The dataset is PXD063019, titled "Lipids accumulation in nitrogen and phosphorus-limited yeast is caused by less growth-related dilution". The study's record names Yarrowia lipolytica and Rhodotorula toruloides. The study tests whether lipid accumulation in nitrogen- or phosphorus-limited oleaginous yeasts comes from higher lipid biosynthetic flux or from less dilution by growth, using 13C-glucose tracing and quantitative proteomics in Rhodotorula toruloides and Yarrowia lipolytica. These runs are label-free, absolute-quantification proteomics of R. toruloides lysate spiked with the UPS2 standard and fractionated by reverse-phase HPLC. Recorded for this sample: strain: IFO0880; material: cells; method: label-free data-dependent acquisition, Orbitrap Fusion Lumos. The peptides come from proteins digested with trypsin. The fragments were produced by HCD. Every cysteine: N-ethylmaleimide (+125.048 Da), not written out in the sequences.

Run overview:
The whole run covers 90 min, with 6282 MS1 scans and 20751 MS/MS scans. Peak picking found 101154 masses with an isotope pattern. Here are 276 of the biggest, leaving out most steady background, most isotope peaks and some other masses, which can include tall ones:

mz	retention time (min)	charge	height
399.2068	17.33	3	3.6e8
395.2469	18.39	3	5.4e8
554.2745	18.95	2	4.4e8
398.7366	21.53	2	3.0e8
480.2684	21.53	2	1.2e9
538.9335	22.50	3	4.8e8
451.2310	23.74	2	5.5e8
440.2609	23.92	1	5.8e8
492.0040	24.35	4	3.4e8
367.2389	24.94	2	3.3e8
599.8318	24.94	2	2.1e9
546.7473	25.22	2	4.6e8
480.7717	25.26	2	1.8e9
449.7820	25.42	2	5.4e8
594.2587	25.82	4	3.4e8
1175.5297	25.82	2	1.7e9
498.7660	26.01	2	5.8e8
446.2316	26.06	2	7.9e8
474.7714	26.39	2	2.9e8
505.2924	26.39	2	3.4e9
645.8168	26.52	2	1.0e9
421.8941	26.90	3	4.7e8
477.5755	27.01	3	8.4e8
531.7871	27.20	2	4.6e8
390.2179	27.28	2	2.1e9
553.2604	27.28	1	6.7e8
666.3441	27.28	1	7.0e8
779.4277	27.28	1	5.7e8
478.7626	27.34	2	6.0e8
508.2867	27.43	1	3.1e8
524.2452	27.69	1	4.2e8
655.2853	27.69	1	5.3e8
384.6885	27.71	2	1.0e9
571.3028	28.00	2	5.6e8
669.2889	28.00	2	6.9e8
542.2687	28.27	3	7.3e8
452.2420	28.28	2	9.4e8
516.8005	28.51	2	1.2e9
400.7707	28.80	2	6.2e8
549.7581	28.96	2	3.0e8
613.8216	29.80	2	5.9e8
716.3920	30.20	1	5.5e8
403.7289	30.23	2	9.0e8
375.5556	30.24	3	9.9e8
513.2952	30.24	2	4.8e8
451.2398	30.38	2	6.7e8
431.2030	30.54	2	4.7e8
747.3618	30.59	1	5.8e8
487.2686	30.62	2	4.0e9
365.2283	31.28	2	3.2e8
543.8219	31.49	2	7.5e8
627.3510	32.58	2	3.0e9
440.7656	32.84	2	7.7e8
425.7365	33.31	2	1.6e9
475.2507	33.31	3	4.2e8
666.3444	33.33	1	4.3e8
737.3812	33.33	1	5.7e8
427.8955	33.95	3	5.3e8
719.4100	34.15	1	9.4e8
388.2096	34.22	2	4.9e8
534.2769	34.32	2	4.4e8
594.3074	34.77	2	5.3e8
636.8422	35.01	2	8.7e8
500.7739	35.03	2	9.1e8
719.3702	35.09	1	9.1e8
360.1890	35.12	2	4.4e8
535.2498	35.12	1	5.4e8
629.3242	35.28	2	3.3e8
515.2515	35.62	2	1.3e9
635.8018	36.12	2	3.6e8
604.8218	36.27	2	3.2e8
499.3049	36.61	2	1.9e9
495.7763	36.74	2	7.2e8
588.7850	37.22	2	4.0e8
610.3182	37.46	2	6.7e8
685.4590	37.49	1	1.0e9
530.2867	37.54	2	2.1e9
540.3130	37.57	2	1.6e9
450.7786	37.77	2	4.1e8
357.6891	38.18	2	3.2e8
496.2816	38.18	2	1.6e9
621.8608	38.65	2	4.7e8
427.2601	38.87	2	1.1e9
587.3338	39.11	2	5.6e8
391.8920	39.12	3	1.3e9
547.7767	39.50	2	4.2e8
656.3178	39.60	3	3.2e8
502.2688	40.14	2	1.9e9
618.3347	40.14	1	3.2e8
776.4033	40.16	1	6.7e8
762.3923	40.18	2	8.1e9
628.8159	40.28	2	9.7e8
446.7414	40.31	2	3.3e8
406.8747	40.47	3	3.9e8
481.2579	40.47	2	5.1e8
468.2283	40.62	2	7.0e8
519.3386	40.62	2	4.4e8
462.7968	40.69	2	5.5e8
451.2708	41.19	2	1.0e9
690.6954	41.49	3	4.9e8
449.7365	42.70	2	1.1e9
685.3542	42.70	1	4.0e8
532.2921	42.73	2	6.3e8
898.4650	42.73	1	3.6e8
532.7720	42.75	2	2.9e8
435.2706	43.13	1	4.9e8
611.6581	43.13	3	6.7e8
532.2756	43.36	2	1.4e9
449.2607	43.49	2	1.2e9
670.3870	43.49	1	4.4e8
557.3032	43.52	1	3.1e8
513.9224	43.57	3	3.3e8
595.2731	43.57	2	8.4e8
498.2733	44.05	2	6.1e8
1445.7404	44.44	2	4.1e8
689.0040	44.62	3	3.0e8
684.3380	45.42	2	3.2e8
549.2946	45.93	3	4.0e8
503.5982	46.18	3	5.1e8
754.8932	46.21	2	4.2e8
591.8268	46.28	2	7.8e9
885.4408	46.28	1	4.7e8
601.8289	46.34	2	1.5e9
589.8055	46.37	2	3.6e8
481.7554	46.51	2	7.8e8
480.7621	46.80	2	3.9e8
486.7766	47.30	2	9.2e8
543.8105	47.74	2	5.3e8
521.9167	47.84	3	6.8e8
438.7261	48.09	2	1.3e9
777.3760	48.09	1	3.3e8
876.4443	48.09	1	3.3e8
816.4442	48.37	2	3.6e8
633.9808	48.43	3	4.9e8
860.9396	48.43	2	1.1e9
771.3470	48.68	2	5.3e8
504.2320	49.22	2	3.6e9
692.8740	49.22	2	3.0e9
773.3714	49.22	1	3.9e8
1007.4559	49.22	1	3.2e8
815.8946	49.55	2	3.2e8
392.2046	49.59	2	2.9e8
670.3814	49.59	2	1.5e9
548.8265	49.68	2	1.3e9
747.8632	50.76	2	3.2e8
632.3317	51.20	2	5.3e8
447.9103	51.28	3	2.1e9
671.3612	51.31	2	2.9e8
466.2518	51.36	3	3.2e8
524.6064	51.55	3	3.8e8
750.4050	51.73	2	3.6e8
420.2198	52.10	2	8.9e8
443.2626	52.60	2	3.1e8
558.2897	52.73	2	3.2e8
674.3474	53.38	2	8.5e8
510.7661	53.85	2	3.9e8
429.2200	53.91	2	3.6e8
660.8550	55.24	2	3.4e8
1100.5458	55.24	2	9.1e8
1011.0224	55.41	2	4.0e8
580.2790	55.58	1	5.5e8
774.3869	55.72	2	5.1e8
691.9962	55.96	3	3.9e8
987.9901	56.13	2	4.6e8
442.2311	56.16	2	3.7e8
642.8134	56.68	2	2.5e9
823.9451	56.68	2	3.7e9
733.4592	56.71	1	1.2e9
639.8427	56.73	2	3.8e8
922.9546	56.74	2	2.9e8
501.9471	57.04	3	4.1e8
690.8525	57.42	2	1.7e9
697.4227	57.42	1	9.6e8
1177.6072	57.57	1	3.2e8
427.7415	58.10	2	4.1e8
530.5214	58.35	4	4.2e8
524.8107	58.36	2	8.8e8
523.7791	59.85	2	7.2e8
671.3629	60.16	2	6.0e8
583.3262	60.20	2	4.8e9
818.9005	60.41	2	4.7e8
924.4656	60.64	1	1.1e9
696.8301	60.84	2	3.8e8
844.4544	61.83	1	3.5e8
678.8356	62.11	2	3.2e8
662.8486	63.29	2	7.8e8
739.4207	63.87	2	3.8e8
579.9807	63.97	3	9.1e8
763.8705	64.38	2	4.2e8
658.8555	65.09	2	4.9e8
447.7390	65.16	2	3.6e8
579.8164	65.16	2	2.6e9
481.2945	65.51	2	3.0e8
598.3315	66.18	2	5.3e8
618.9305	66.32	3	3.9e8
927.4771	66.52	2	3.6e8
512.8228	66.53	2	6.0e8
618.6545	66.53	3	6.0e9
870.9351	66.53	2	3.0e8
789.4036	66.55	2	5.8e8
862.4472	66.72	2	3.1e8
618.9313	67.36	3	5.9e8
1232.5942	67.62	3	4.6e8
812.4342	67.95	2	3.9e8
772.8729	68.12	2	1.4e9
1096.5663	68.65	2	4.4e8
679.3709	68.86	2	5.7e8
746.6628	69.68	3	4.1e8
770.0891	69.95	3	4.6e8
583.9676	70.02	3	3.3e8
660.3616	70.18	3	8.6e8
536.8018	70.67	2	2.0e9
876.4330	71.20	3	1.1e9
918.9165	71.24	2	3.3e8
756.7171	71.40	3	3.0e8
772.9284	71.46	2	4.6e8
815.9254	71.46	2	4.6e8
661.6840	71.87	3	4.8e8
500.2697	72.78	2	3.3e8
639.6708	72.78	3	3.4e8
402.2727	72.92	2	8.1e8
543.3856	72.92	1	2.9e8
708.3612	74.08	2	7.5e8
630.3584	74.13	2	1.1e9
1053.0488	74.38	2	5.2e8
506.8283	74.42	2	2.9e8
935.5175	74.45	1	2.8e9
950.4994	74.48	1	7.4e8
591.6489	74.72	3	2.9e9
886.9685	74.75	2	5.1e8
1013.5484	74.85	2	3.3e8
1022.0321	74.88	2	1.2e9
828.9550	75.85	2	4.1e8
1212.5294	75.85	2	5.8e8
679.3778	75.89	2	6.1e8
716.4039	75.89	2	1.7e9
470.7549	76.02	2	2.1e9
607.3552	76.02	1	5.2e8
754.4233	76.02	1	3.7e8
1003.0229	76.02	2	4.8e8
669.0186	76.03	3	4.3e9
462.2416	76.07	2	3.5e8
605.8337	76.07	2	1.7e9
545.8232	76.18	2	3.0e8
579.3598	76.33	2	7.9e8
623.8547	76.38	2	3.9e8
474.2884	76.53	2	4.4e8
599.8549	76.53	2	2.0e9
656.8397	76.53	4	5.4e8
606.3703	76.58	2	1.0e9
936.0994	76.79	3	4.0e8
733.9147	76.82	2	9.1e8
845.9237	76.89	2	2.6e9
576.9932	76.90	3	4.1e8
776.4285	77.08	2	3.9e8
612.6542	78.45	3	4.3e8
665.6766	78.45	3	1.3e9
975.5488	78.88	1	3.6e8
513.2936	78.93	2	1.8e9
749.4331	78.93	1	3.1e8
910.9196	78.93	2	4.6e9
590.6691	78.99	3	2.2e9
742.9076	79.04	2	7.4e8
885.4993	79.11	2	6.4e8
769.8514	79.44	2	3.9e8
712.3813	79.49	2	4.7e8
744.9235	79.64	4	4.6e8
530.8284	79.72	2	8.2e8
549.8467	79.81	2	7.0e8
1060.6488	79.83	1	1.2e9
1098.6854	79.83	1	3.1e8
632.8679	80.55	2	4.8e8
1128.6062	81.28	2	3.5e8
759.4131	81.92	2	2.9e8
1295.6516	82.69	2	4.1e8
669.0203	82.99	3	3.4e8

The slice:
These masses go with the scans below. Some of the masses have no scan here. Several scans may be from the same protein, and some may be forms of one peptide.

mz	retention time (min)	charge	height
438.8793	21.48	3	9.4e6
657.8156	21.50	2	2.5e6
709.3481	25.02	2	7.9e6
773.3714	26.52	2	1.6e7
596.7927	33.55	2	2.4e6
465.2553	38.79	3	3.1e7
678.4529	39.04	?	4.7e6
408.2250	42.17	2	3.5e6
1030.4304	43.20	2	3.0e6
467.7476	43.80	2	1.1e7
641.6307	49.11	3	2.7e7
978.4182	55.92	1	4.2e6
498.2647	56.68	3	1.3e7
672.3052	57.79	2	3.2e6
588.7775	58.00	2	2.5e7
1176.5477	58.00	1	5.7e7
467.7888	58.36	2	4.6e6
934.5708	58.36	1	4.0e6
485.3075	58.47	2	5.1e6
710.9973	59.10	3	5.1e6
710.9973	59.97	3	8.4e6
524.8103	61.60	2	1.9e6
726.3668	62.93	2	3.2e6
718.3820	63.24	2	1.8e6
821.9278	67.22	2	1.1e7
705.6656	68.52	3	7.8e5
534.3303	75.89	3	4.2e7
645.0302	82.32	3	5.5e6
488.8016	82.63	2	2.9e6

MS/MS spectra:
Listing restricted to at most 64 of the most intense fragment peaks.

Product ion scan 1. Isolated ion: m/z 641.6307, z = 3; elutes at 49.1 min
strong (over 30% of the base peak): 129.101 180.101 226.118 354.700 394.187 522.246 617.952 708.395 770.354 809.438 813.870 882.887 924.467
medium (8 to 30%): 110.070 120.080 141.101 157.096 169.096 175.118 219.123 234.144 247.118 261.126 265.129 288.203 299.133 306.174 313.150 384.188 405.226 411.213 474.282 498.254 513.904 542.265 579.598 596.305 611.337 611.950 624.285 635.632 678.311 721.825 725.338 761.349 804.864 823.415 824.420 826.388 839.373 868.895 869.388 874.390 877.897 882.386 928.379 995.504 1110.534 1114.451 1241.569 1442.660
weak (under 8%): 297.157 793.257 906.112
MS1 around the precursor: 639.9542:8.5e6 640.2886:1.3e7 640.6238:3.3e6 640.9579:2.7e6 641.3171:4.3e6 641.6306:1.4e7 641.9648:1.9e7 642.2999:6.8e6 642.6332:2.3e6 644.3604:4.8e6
Matches: {"APQSPSNMDADTPHWIR": "near certain"}
Peak annotations:
| m/z | ion |
|---|---|
| 770.354 | y13(2+) |
| 617.952 | y16(3+) |
| 813.870 | y14(2+) |
| 522.246 | internal TPHW |
| 708.395 | y5 |
| 354.700 | y5(2+) |
| 809.438 | y6 |
| 226.118 | internal PQ |
| 924.467 | y7 |
| 1110.534 | y9 |
| 869.388 | y15-NH3(2+) |
| 384.188 | b4 |
| 995.504 | y8 |
| 141.101 | a2 |
| 761.349 | y13-H2O(2+) |
| 474.282 | y3 |
| 868.895 | y15-H2O(2+) |
| 306.174 | y4(2+) |
| 110.070 | Imm-H |
| 313.150 | internal PQS |
| 635.632 | p-H2O(3+) |
| 169.096 | b2 |
| 877.897 | y15(2+) |
| 611.337 | y4 |
| 498.254 | y8(2+) |
| 1241.569 | y10 |
| 721.825 | y12(2+) |
| 678.311 | y11(2+) |
| 175.118 | y1 |
| 804.864 | y14-H2O(2+) |
| 928.379 | b9 |
| 405.226 | y6(2+) |
| 1442.660 | y12 |
| 1114.451 | b11 |
| 288.203 | y2 |
| 299.133 | internal PSN |
| 297.157 | b3 |

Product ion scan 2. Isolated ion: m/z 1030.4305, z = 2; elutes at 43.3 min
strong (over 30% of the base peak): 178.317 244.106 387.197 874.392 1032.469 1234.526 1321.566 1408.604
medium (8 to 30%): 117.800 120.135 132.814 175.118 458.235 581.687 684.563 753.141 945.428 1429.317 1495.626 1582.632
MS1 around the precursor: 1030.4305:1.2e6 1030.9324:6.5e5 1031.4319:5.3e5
Matches: {"GWFSSSSSSDSASNSGAAPDR": "near certain"}
Peak annotations:
| m/z | ion |
|---|---|
| 387.197 | y3 |
| 1321.566 | y14 |
| 1032.469 | y11 |
| 1408.604 | y15 |
| 1234.526 | y13 |
| 244.106 | b2 |
| 874.392 | y9 |
| 458.235 | y4 |
| 1495.626 | y16 |
| 1582.632 | y17 |
| 175.118 | y1 |
| 945.428 | y10 |

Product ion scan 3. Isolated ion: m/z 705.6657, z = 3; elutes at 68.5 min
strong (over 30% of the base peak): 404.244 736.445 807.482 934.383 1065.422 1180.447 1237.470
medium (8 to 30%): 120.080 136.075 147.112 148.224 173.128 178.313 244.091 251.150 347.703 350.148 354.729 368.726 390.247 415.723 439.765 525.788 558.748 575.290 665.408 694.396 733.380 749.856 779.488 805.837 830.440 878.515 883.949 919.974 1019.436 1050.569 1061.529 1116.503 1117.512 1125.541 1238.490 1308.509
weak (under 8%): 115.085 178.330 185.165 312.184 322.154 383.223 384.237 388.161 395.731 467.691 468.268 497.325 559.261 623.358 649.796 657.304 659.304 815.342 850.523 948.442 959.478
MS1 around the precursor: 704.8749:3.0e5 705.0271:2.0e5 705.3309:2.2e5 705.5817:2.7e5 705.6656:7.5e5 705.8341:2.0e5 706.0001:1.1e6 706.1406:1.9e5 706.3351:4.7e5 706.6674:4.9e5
Matches: {"LNRLPAAAAGDMCMCTVK": "near certain"}
Peak annotations:
| m/z | ion |
|---|---|
| 1237.470 | y9 |
| 934.383 | y6 |
| 807.482 | b8 |
| 404.244 | b8(2+) |
| 736.445 | b7 |
| 1065.422 | y7 |
| 1180.447 | y8 |
| 1308.509 | y10 |
| 878.515 | b9 |
| 439.765 | b9(2+) |
| 1050.569 | b11 |
| 368.726 | b7(2+) |
| 779.488 | a8 |
| 665.408 | b6 |
| 575.290 | y4 |
| 147.112 | y1 |
| 244.091 | internal AGD |
| 525.788 | b11(2+) |
| 384.237 | b3 |
| 850.523 | a9 |
| 497.325 | b4 |
| 395.731 | b8-NH3(2+) |
| 467.691 | y6(2+) |
| 468.268 | b10(2+) |

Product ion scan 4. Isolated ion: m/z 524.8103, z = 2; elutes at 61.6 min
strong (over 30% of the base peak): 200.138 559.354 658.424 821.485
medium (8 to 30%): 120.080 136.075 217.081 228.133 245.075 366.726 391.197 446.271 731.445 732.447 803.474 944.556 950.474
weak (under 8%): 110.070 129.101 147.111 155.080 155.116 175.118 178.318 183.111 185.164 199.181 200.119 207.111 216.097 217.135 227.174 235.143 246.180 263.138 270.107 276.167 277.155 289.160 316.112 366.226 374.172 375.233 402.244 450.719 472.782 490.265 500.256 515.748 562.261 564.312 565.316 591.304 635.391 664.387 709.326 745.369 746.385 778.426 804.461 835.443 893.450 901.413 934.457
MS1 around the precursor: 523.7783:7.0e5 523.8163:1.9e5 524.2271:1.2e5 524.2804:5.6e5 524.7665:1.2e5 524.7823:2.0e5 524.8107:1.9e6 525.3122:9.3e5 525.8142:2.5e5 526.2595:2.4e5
Matches: {"NLYVIAVTR": "near certain"}
Peak annotations:
| m/z | ion |
|---|---|
| 821.485 | y7 |
| 200.138 | a2 |
| 658.424 | y6 |
| 559.354 | y5 |
| 391.197 | b3 |
| 228.133 | b2 |
| 136.075 | Imm-Y |
| 446.271 | y4 |
| 803.474 | y7-H2O |
| 490.265 | b4 |
| 175.118 | y1 |
| 235.143 | internal YV-CO |
| 375.233 | y3 |
| 402.244 | y7-H2O(2+) |
| 276.167 | y2 |
| 263.138 | internal YV |
| 277.155 | internal LY |
| 804.461 | y7-NH3 |
| 374.172 | b3-NH3 |

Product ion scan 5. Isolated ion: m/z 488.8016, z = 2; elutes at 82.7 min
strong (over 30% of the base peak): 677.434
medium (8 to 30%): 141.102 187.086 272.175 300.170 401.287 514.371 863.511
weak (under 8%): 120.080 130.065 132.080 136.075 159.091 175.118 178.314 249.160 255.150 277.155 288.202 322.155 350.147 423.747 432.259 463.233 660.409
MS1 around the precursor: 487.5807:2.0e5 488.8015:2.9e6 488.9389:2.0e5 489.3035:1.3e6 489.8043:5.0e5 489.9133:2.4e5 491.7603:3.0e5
Matches: {"LWYILLR": "near certain"}
Peak annotations:
| m/z | ion |
|---|---|
| 677.434 | y5 |
| 300.170 | b2 |
| 272.175 | a2 |
| 514.371 | y4 |
| 863.511 | y6 |
| 401.287 | y3 |
| 423.747 | y6-NH3(2+) |
| 175.118 | y1 |
| 159.091 | Imm-W |
| 463.233 | b3 |
| 288.202 | y2 |
| 136.075 | Imm-Y |
| 432.259 | y6(2+) |
| 660.409 | y5-NH3 |
| 249.160 | internal YI-CO |
| 322.155 | internal WY-CO |
| 350.147 | internal WY |
| 277.155 | internal YI |

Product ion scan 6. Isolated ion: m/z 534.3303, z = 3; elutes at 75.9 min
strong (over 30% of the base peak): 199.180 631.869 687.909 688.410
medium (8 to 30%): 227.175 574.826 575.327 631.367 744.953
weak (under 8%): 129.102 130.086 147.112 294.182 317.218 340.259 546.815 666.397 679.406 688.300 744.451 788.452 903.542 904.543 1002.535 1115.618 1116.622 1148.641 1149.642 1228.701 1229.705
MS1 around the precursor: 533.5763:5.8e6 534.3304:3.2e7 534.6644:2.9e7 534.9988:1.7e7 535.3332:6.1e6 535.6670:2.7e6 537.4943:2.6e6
Matches: {"LILLGSTPRSVFGIK": "near certain"}
Peak annotations:
| m/z | ion |
|---|---|
| 199.180 | a2 |
| 687.909 | y13(2+) |
| 227.175 | b2 |
| 574.826 | y11(2+) |
| 631.367 | y12(2+) |
| 340.259 | b3 |
| 147.112 | y1 |
| 1148.641 | y11 |
| 744.451 | y14(2+) |
| 130.086 | y1-NH3 |
| 129.102 | y1-H2O |
| 317.218 | y3 |
| 904.543 | y8 iso1 |
| 903.542 | y8 |

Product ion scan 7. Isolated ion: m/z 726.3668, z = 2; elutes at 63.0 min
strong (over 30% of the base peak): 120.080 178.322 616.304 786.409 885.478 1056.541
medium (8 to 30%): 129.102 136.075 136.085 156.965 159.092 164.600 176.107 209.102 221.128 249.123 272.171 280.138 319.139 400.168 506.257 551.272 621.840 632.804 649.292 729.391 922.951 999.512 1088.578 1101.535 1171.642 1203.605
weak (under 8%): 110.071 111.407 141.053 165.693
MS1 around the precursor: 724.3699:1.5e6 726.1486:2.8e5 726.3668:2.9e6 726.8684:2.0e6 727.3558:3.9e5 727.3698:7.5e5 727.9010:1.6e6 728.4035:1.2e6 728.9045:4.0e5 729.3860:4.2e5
Matches: {"FTFGNVGLSEQPR": "near certain"}
Peak annotations:
| m/z | ion |
|---|---|
| 786.409 | y7 |
| 1056.541 | y10 |
| 885.478 | y8 |
| 120.080 | Imm-F |
| 616.304 | y5 |
| 1203.605 | y11 |
| 999.512 | y9 |
| 272.171 | y2 |
| 649.292 | b6-NH3 |
| 249.123 | b2 |
| 729.391 | y6 |
| 221.128 | a2 |
| 319.139 | internal FGN |

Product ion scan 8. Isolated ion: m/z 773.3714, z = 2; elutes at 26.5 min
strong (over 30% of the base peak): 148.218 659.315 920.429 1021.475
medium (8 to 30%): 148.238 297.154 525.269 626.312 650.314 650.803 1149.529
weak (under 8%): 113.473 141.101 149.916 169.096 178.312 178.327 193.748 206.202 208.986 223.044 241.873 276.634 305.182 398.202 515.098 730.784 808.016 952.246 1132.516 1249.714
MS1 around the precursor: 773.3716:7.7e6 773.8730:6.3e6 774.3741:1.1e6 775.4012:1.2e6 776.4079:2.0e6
Matches: {"LDPAQTPGATSSDASK": "very likely"}
Peak annotations:
| m/z | ion |
|---|---|
| 920.429 | y10 |
| 659.315 | y14(2+) |
| 1021.475 | y11 |
| 650.314 | y14-H2O(2+) |
| 297.154 | internal PAQ |
| 626.312 | b6 |
| 1149.529 | y12 |
| 650.803 | y14-NH3(2+) |
| 525.269 | b5 |
| 398.202 | internal PAQT |
| 1132.516 | y12-NH3 |
| 305.182 | y3 |
| 169.096 | internal PA |
| 141.101 | internal PA-CO |

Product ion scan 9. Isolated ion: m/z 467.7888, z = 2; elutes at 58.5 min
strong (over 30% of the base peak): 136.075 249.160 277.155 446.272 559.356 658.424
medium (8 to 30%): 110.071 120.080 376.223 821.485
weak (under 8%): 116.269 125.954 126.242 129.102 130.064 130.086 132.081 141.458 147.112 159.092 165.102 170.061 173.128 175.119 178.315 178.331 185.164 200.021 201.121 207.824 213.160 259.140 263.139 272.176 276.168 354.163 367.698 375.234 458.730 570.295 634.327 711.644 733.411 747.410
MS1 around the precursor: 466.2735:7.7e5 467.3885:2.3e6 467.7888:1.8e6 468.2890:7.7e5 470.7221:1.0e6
Against scan 4, the neutral mass is about 114.04 Da lighter. Recurring here: scan 4's y1, y2, y3, y4, y5, y6 and y7. Shifted by that mass: that scan's b3 to 277.155 (b2 here), b4 to 376.223 (b3 here).
Matches: {"LYVIAVTR": "near certain"}
Peak annotations:
| m/z | ion |
|---|---|
| 658.424 | y6 |
| 249.160 | a2 |
| 559.356 | y5 |
| 277.155 | b2 |
| 446.272 | y4 |
| 136.075 | Imm-Y |
| 821.485 | y7 |
| 376.223 | b3 |
| 375.234 | y3 |
| 185.164 | internal VI-CO |
| 175.119 | y1 |
| 173.128 | internal VT-CO |
| 263.139 | internal YV |
| 276.168 | y2 |
| 213.160 | internal VI |
| 201.121 | internal VT |

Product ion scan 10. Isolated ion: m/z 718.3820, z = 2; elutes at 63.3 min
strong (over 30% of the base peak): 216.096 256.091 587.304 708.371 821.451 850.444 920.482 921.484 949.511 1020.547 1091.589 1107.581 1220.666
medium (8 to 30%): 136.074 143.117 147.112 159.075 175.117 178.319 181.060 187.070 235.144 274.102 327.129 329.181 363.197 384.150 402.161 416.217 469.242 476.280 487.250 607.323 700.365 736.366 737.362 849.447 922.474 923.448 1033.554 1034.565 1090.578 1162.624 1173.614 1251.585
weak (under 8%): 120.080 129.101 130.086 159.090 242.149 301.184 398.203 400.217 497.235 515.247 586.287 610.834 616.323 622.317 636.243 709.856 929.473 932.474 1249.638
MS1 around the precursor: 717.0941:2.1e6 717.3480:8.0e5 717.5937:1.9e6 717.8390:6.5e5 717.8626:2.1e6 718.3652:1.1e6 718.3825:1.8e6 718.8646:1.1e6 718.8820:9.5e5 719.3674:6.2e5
Matches: {"SQLSAQLTMLSTR": "near certain"}
Peak annotations:
| m/z | ion |
|---|---|
| 1107.581 | y10 |
| 216.096 | b2 |
| 1220.666 | y11 |
| 949.511 | y8 |
| 708.371 | y6 |
| 1020.547 | y9 |
| 821.451 | y7 |
| 329.181 | b3 |
| 159.075 | internal SA |
| 607.323 | y5 |
| 363.197 | y3 |
| 175.117 | y1 |
| 487.250 | b5 |
| 469.242 | b5-H2O |
| 476.280 | y4 |
| 416.217 | b4 |
| 400.217 | internal QLSA |
| 610.834 | y11(2+) |
| 242.149 | internal QL |
| 932.474 | y8-NH3 |
| 398.203 | b4-H2O |
| 301.184 | a3 |

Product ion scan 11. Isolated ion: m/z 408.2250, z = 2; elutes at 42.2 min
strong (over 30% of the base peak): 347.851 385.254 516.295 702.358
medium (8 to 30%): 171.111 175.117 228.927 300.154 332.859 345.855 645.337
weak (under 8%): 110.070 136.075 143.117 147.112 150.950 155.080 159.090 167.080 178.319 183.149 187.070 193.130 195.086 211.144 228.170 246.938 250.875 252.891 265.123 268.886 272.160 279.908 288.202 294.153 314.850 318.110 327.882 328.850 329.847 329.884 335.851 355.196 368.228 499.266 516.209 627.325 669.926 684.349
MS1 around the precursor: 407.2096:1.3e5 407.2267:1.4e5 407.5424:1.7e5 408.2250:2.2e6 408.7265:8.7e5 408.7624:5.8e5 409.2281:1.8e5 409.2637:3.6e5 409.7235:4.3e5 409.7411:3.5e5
Matches: {"LGEMPLR": "near certain"}
Peak annotations:
| m/z | ion |
|---|---|
| 702.358 | y6 |
| 385.254 | y3 |
| 516.295 | y4 |
| 645.337 | y5 |
| 171.111 | b2 |
| 300.154 | b3 |
| 175.117 | y1 |
| 368.228 | y3-NH3 |
| 143.117 | a2 |
| 684.349 | y6-H2O |
| 187.070 | internal GE |
| 627.325 | y5-H2O |
| 318.110 | internal GEM |
| 499.266 | y4-NH3 |
| 272.160 | a3 |
| 183.149 | internal PL-CO |
| 288.202 | y2 |
| 211.144 | internal PL |

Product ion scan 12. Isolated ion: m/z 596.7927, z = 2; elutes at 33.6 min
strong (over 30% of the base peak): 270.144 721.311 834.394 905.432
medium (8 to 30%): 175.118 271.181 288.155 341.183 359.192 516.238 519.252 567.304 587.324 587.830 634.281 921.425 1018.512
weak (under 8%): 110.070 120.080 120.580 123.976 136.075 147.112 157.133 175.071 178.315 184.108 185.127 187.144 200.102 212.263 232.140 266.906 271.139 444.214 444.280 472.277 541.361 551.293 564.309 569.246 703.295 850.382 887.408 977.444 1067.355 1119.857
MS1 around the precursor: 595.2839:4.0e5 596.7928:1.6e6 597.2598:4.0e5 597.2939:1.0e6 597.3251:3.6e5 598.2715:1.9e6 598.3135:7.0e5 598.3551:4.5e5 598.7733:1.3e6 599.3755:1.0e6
Matches: {"SSLALSN[Deamidated]GTEGR": "near certain"}
Peak annotations:
| m/z | ion |
|---|---|
| 721.311 | y7 |
| 834.394 | y8 |
| 905.432 | y9 |
| 270.144 | b3-H2O |
| 359.192 | b4 |
| 519.252 | y5 |
| 288.155 | b3 |
| 634.281 | y6 |
| 1018.512 | y10 |
| 341.183 | b4-H2O |
| 175.118 | y1 |
| 157.133 | internal LA-CO |
| 185.127 | internal LA |
| 232.140 | y2 |
| 703.295 | y7-H2O |
| 444.280 | a5 |
| 472.277 | b5 |
| 175.071 | b2 |

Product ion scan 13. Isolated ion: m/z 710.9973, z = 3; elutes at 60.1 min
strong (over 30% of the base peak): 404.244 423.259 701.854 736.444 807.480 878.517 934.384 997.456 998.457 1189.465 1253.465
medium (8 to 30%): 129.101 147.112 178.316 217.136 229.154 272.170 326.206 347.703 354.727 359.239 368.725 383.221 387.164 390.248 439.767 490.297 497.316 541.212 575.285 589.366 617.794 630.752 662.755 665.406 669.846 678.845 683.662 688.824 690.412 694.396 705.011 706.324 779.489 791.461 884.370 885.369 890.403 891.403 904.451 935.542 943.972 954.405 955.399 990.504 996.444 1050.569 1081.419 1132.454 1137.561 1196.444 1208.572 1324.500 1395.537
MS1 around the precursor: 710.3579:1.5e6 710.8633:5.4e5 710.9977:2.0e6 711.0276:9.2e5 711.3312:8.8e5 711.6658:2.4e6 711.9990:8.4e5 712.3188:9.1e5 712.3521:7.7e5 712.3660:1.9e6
Against scan 3, this peptide measures about 15.99 Da heavier. The peaks in common include that scan's b8, b8(2+), b9, b9(2+), b11, y1, y4 and y6. Moved by the same mass: scan 3's y7 to 1081.419, y8 to 1196.444, y9 to 1253.465, y10 to 1324.500.
Matches: {"LNRLPAAAAGDM[Oxidation]CMCTVK": "near certain"}
Peak annotations:
| m/z | ion |
|---|---|
| 807.480 | b8 |
| 1253.465 | y9 |
| 736.444 | b7 |
| 404.244 | b8(2+) |
| 934.384 | y6 |
| 878.517 | b9 |
| 1189.465 | y9-CH4SO |
| 662.755 | y10(2+) |
| 1324.500 | y10 |
| 129.101 | y1-H2O |
| 884.370 | b15-NH3(2+) |
| 1196.444 | y8 |
| 1081.419 | y7 |
| 665.406 | b6 |
| 368.725 | b7(2+) |
| 706.324 | y5 |
| 541.212 | y7(2+) |
| 147.112 | y1 |
| 229.154 | y2-NH3 |
| 1050.569 | b11 |
| 497.316 | b4 |
| 575.285 | y4 |
| 439.767 | b9(2+) |
| 779.489 | a8 |
| 935.542 | b10 |
| 1395.537 | y11 |
| 630.752 | y10-CH4SO(2+) |

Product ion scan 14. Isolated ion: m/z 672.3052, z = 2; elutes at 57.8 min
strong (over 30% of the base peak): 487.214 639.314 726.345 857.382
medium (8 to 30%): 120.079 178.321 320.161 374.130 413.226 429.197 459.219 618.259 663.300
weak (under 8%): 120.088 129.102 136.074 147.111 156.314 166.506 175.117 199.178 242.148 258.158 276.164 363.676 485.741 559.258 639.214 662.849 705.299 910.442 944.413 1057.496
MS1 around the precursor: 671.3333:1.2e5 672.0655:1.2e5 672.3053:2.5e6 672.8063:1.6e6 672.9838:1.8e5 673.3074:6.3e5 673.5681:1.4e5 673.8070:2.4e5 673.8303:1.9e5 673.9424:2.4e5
Matches: {"[Gln->pyro-Glu]-QDFLMSPEHTR": "near certain"}
Peak annotations:
| m/z | ion |
|---|---|
| 726.345 | y6 |
| 639.314 | y5 |
| 857.382 | y7 |
| 487.214 | b4 |
| 459.219 | a4 |
| 663.300 | p-H2O(2+) |
| 120.079 | Imm-F |
| 374.130 | b3 |
| 429.197 | y7(2+) |
| 618.259 | b5 |
| 320.161 | y5(2+) |
| 413.226 | y3 |
| 175.117 | y1 |
| 258.158 | y2-H2O |
| 276.164 | y2 |
| 485.741 | y8(2+) |
| 363.676 | y6(2+) |

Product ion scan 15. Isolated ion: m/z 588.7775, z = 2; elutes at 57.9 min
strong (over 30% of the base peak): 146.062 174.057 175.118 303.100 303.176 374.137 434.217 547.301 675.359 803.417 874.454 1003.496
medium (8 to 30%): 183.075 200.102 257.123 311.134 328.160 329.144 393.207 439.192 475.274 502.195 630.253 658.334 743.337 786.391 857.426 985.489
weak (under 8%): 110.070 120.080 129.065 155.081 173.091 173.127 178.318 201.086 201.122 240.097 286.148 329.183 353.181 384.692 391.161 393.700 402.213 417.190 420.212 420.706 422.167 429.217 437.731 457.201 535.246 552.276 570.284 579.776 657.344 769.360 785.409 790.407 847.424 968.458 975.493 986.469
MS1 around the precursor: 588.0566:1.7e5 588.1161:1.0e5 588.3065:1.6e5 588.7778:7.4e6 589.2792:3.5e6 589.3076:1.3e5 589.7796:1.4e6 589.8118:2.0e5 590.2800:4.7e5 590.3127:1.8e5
Matches: {"[Acetyl]-MEAQQLMQR": "near certain"}
Peak annotations:
| m/z | ion |
|---|---|
| 675.359 | y5 |
| 803.417 | y6 |
| 434.217 | y3 |
| 874.454 | y7 |
| 303.100 | b2 |
| 547.301 | y4 |
| 174.057 | b1 |
| 303.176 | y2 |
| 374.137 | b3 |
| 1003.496 | y8 |
| 175.118 | y1 |
| 146.062 | a1 |
| 786.391 | y6-NH3 |
| 311.134 | internal EAQ-H2O |
| 630.253 | b5 |
| 743.337 | b6 |
| 658.334 | y5-NH3 |
| 183.075 | internal EA-H2O |
| 200.102 | internal AQ |
| 857.426 | y7-NH3 |
| 985.489 | y8-H2O |
| 257.123 | internal QQ |
| 329.144 | internal EAQ |
| 328.160 | internal AQQ |
| 502.195 | b4 |
| 286.148 | y2-NH3 |
| 986.469 | y8-NH3 |
| 393.700 | y6-NH3(2+) |
| 437.731 | y7(2+) |
| 417.190 | y3-NH3 |
| 402.213 | y6(2+) |
| 201.086 | internal EA |
| 429.217 | y7-NH3(2+) |
| 579.776 | p-H2O(2+) |
| 173.091 | internal EA-CO |
| 457.201 | internal EAQQ |

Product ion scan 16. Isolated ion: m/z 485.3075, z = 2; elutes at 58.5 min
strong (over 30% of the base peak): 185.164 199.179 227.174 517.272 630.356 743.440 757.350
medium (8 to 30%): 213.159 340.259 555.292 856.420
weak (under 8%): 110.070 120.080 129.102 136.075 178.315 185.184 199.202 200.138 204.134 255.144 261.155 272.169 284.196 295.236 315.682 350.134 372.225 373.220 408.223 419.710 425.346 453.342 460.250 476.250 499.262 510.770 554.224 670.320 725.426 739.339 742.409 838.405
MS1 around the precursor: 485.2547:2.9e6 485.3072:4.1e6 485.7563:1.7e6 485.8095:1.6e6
Relative to scan 6, this peptide measures about 631.37 Da lighter. The peaks in common include that scan's b2 and b3. Moved by the same mass, divided by the ion's charge: scan 6's y8 to 272.169 (y2 here), y11 to 517.272 (y5 here), y12(2+) to 315.682 (y6(2+) here), y13(2+) to 372.225 (y7(2+) here).
Matches: {"LILLGSTPR": "near certain"}
Peak annotations:
| m/z | ion |
|---|---|
| 743.440 | y7 |
| 517.272 | y5 |
| 199.179 | a2 |
| 227.174 | b2 |
| 630.356 | y6 |
| 340.259 | b3 |
| 460.250 | y4 |
| 372.225 | y7(2+) |
| 255.144 | y2-NH3 |
| 272.169 | y2 |
| 425.346 | a4 |
| 373.220 | y3 |
| 315.682 | y6(2+) |
| 453.342 | b4 |
| 284.196 | internal LLG |
| 499.262 | y5-H2O |
| 725.426 | y7-H2O |
Further peaks fit a co-eluting peptide: LVSDFFGGK [z=2] - y2 204.134, b2 213.159, y3 261.155, y4 408.223, y5 555.292, y6 670.320, y7 757.350, y8 856.420

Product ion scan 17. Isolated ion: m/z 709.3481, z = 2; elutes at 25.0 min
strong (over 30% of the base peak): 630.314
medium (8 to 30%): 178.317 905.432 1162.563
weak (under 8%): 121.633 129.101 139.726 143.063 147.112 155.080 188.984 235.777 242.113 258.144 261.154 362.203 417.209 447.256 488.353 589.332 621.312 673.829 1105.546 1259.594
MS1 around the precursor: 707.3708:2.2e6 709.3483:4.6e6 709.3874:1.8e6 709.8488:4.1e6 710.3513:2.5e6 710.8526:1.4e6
Matches: {"ASPGSLSNDQVTNK": "near certain"}
Peak annotations:
| m/z | ion |
|---|---|
| 630.314 | y12(2+) |
| 905.432 | y8 |
| 1162.563 | y11 |
| 621.312 | y12-H2O(2+) |
| 1105.546 | y10 |
| 362.203 | y3 |
| 242.113 | internal SPG |
| 129.101 | y1-H2O |
| 155.080 | internal PG |
| 261.154 | y2 |
| 589.332 | y5 |
| 673.829 | y13(2+) |
| 147.112 | y1 |
| 258.144 | internal GSL |

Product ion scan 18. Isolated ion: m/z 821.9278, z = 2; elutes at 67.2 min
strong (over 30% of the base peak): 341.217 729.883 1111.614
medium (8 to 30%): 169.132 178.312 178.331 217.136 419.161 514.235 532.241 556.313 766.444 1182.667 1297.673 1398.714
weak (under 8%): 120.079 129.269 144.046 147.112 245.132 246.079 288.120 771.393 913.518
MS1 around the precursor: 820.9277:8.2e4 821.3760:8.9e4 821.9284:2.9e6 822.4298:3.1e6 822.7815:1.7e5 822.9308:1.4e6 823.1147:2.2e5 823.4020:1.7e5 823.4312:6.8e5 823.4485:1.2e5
Matches: {"LMTDAPTFPLSQPPK": "near certain"}
Peak annotations:
| m/z | ion |
|---|---|
| 1111.614 | y10 |
| 341.217 | y3 |
| 766.444 | y7 |
| 556.313 | y5 |
| 217.136 | a2 |
| 532.241 | b5 |
| 1297.673 | y12 |
| 1398.714 | y13 |
| 514.235 | b5-H2O |
| 1182.667 | y11 |
| 419.161 | internal MTDA |
| 288.120 | internal TDA |
| 913.518 | y8 |
| 245.132 | b2 |
| 120.079 | Imm-F |
| 147.112 | y1 |

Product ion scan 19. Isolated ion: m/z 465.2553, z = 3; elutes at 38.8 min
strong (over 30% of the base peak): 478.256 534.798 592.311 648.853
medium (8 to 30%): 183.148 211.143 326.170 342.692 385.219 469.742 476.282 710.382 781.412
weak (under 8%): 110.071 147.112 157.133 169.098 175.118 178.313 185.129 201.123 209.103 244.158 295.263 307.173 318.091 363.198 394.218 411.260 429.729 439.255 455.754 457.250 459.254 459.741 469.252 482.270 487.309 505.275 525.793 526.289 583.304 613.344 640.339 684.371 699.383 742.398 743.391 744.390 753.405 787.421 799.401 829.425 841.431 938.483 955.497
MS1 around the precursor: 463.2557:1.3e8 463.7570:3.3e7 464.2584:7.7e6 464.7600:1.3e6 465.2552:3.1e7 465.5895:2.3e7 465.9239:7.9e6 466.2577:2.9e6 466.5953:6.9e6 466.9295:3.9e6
Matches: none found

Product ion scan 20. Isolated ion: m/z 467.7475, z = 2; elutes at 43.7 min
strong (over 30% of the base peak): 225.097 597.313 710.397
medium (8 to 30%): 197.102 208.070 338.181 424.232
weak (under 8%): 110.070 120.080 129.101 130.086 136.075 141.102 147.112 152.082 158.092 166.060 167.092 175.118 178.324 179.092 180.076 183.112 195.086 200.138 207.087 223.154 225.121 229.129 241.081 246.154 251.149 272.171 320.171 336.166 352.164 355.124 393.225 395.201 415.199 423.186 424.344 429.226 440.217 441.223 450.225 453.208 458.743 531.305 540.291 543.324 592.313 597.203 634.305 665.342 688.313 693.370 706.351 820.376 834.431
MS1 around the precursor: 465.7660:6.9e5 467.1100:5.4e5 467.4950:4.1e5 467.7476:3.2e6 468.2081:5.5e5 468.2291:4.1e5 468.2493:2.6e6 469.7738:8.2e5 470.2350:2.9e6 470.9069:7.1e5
Matches: {"SHLGFFAR": "near certain"}
Peak annotations:
| m/z | ion |
|---|---|
| 710.397 | y6 |
| 225.097 | b2 |
| 597.313 | y5 |
| 338.181 | b3 |
| 424.232 | y7(2+) |
| 197.102 | a2 |
| 175.118 | y1 |
| 110.070 | Imm-H |
| 540.291 | y4 |
| 458.743 | p-H2O(2+) |
| 320.171 | b3-H2O |
| 251.149 | internal HL |
| 120.080 | Imm-F |
| 207.087 | b2-H2O |
| 393.225 | y3 |
| 693.370 | y6-NH3 |
| 336.166 | b6-H2O(2+) |
| 395.201 | b4 |
| 223.154 | internal HL-CO |
| 352.164 | internal GFF |
| 158.092 | y1-NH3 |
| 229.129 | y2-NH3 |
| 246.154 | y2 |

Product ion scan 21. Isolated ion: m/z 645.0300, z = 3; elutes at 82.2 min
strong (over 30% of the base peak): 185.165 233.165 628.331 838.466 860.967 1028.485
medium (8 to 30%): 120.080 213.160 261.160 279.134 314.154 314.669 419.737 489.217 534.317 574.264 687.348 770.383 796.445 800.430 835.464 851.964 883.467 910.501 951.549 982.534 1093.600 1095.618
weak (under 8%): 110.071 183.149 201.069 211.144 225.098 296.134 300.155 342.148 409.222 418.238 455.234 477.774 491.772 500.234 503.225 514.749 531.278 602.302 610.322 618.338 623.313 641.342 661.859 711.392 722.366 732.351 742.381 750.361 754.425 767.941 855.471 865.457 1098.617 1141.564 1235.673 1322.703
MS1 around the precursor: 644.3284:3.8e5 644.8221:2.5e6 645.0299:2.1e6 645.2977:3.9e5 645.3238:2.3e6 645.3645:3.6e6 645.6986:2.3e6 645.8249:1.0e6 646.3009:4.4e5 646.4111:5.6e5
Matches: {"LVEGLVSHFIPLPPASEK": "near certain"}
Peak annotations:
| m/z | ion |
|---|---|
| 860.967 | y16(2+) |
| 628.331 | y6 |
| 838.466 | y8 |
| 185.165 | a2 |
| 233.165 | internal FI-CO |
| 982.534 | b9 |
| 213.160 | b2 |
| 120.080 | Imm-F |
| 796.445 | y15(2+) |
| 1095.618 | b10 |
| 910.501 | y17(2+) |
| 851.964 | y16-H2O(2+) |
| 261.160 | internal FI |
| 314.669 | y6(2+) |
| 419.737 | y8(2+) |
| 951.549 | y9 |
| 835.464 | b8 |
| 183.149 | internal IP-CO |
| 531.278 | y5 |
| 1098.617 | y10 |
| 661.859 | y12(2+) |
| 711.392 | y13(2+) |
| 211.144 | internal IP |
| 110.071 | Imm-H |
| 418.238 | b8(2+) |
| 491.772 | b9(2+) |
| 610.322 | y6-H2O |
| 1235.673 | y11 |
| 1322.703 | y12 |
| 618.338 | y11(2+) |
| 300.155 | internal EGL |
| 225.098 | internal SH |
| 767.941 | y14(2+) |

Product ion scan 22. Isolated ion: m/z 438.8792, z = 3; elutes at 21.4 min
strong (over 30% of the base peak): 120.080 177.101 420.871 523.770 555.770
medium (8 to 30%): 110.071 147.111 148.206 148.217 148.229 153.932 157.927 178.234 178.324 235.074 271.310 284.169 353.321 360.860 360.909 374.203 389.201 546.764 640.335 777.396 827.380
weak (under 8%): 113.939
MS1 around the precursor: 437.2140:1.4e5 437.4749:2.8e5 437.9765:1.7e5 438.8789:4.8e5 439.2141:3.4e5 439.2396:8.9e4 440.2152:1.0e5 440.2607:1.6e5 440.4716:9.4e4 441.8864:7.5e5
Matches: {"GFSM[Oxidation]VHENLHK": "near certain"}
Peak annotations:
| m/z | ion |
|---|---|
| 177.101 | a2 |
| 120.080 | Imm-F |
| 555.770 | y9(2+) |
| 523.770 | y9-CH4SO(2+) |
| 110.071 | Imm-H |
| 777.396 | y6 |
| 640.335 | y5 |
| 546.764 | y9-H2O(2+) |
| 147.111 | y1 |
| 284.169 | y2 |
| 389.201 | y6(2+) |
| 235.074 | internal SM[Oxidation] |

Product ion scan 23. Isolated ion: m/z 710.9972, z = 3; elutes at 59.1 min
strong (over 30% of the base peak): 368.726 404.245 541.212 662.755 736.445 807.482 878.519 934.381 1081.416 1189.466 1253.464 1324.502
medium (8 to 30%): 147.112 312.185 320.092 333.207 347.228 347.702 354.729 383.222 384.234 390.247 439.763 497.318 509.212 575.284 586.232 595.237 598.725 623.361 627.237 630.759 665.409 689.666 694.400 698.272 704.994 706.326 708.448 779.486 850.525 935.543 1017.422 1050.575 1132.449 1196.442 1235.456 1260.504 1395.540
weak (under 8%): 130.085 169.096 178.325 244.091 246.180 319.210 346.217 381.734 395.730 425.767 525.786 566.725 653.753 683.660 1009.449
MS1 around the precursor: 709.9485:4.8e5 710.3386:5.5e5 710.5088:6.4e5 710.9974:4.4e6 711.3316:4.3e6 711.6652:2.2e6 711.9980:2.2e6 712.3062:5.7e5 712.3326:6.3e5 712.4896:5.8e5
Same precursor as scan 13. The peaks in common include scan 13's y6, y7, y7(2+), y8, y9, y10, y10(2+) and y11.
Matches: {"LNRLPAAAAGDM[Oxidation]CMCTVK": "near certain"}
Peak annotations:
| m/z | ion |
|---|---|
| 807.482 | b8 |
| 1253.464 | y9 |
| 736.445 | b7 |
| 934.381 | y6 |
| 404.245 | b8(2+) |
| 878.519 | b9 |
| 662.755 | y10(2+) |
| 1324.502 | y10 |
| 1189.466 | y9-CH4SO |
| 1081.416 | y7 |
| 368.726 | b7(2+) |
| 541.212 | y7(2+) |
| 1196.442 | y8 |
| 665.409 | b6 |
| 706.326 | y5 |
| 575.284 | y4 |
| 689.666 | p-CH4SO(3+) |
| 779.486 | a8 |
| 627.237 | y9(2+) |
| 147.112 | y1 |
| 598.725 | y8(2+) |
| 497.318 | b4 |
| 439.763 | b9(2+) |
| 850.525 | a9 |
| 935.543 | b10 |
| 1260.504 | y10-CH4SO |
| 1050.575 | b11 |
| 347.228 | y3 |
| 1132.449 | y8-CH4SO |
| 595.237 | y9-CH4SO(2+) |
| 1017.422 | y7-CH4SO |
| 708.448 | a7 |
| 509.212 | y7-CH4SO(2+) |
| 698.272 | y11(2+) |
| 333.207 | b6(2+) |
| 1395.540 | y11 |
| 384.234 | b3 |
| 630.759 | y10-CH4SO(2+) |
| 704.994 | p-H2O(3+) |
| 1235.456 | y9-H2O |
| 320.092 | internal GDM[Oxidation] |
| 566.725 | y8-CH4SO(2+) |
| 130.085 | y1-NH3 |
| 244.091 | internal AGD |
| 169.096 | internal PA |
| 1009.449 | y17(2+) |
| 525.786 | b11(2+) |
| 395.730 | b8-NH3(2+) |
| 653.753 | y10-H2O(2+) |
| 246.180 | y2 |

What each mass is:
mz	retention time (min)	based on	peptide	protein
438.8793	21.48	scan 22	GFSM[Oxidation]VHENLHK	Large ribosomal subunit protein uL29m (A0A0K3CPB7)
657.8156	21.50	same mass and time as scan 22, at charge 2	GFSM[Oxidation]VHENLHK	Large ribosomal subunit protein uL29m (A0A0K3CPB7)
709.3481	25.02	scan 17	ASPGSLSNDQVTNK	FGENESH: predicted gene_3.244 protein (A0A0K3CBC3)
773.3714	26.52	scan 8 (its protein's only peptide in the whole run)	LDPAQTPGATSSDASK	Chromatin remodeling complex subunit (A0A2T0A5F8) (rests on one peptide)
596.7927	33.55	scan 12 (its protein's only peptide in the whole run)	SSLALSN[Deamidated]GTEGR	FAD synthase (A0A0K3CVG3) (rests on one peptide)
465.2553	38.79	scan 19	unlabelled	-
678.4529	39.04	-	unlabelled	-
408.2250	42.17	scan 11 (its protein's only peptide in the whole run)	LGEMPLR	RNA binding protein (A0A2T0AEX6) (rests on one peptide)
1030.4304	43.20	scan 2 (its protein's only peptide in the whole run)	GWFSSSSSSDSASNSGAAPDR	BY PROTMAP: gi|472583331|gb|EMS20974.1| cytochrome c oxidase, subunit VIb [Rhodosporidium toruloides NP11] gi|647401755|emb|CDR48110.1| RHTO0S16e01464g1_1 [Rhodosporidium toruloides] (A0A0K3C9B5) (rests on one peptide)
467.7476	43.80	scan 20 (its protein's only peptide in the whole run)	SHLGFFAR	BY PROTMAP: gi|472583394|gb|EMS21037.1| DASH complex, subunit Spc34 [Rhodosporidium toruloides NP11] gi|647401729|emb|CDR48084.1| RHTO0S16e00936g1_1 [Rhodosporidium toruloides] (A0A0K3C6G2) (rests on one peptide)
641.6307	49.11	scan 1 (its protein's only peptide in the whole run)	APQSPSNMDADTPHWIR	RHTO0S15e02432g1_1 (A0A061BEM5) (rests on one peptide)
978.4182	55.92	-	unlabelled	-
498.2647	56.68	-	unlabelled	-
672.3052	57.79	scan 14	[Gln->pyro-Glu]-QDFLMSPEHTR	FGENESH: predicted gene_3.244 protein (A0A0K3CBC3)
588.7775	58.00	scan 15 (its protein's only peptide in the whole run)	[Acetyl]-MEAQQLMQR	PRA1 family protein (A0A2T0AES1) (rests on one peptide)
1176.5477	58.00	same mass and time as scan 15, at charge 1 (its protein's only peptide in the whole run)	[Acetyl]-MEAQQLMQR	PRA1 family protein (A0A2T0AES1) (rests on one peptide)
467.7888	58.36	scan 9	LYVIAVTR	60S ribosomal protein l23 (A0A061AUT5)
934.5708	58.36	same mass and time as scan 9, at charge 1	LYVIAVTR	60S ribosomal protein l23 (A0A061AUT5)
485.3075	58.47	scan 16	LILLGSTPR	FGENESH: predicted gene_3.244 protein (A0A0K3CBC3)
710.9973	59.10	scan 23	LNRLPAAAAGDM[Oxidation]CMCTVK	60S ribosomal protein l23 (A0A061AUT5)
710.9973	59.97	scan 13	LNRLPAAAAGDM[Oxidation]CMCTVK	60S ribosomal protein l23 (A0A061AUT5)
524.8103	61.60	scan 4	NLYVIAVTR	60S ribosomal protein l23 (A0A061AUT5)
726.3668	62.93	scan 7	FTFGNVGLSEQPR	FGENESH: predicted gene_3.244 protein (A0A0K3CBC3)
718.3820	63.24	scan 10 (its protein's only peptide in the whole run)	SQLSAQLTMLSTR	BY PROTMAP: gi|472581761|gb|EMS19476.1| anucleate primary sterigmata protein b [Rhodosporidium toruloides NP11] gi|647402497|emb|CDR48730.1| RHTO0S20e00122g1_1 [Rhodosporidium toruloides] (A0A0K3CQX1) (rests on one peptide)
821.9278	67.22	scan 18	LMTDAPTFPLSQPPK	MoaB/Mog domain-containing protein (A0A0K3CFY6)
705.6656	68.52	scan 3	LNRLPAAAAGDMCMCTVK	60S ribosomal protein l23 (A0A061AUT5)
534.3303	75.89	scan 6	LILLGSTPRSVFGIK	FGENESH: predicted gene_3.244 protein (A0A0K3CBC3)
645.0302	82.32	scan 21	LVEGLVSHFIPLPPASEK	MoaB/Mog domain-containing protein (A0A0K3CFY6)
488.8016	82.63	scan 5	LWYILLR	Large ribosomal subunit protein uL29m (A0A0K3CPB7)

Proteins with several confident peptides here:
- Scans 3, 4, 9, 13 and 23: 3 peptides of 60S ribosomal protein l23 (FGENESH: predicted gene_9.274, A0A061AUT5). These scans cover residues 37-45 and 50-67 of its 141 residues.
- Scans 5 and 22: 2 peptides of Large ribosomal subunit protein uL29m (FGENESH: predicted gene_14.229, A0A0K3CPB7). These scans cover residues 134-140 and 161-171 of its 291 residues.
- Scans 6, 7, 14, 16 and 17: 5 peptides of FGENESH: predicted gene_3.244 protein (FGENESH: predicted gene_3.244, A0A0K3CBC3). These scans cover residues 2-15, 153-165, 196-206 and 588-602 of its 891 residues.
- Scans 18 and 21: 2 peptides of MoaB/Mog domain-containing protein (FGENESH: predicted gene_8.350, A0A0K3CFY6). These scans cover residues 35-49 and 219-236 of its 319 residues.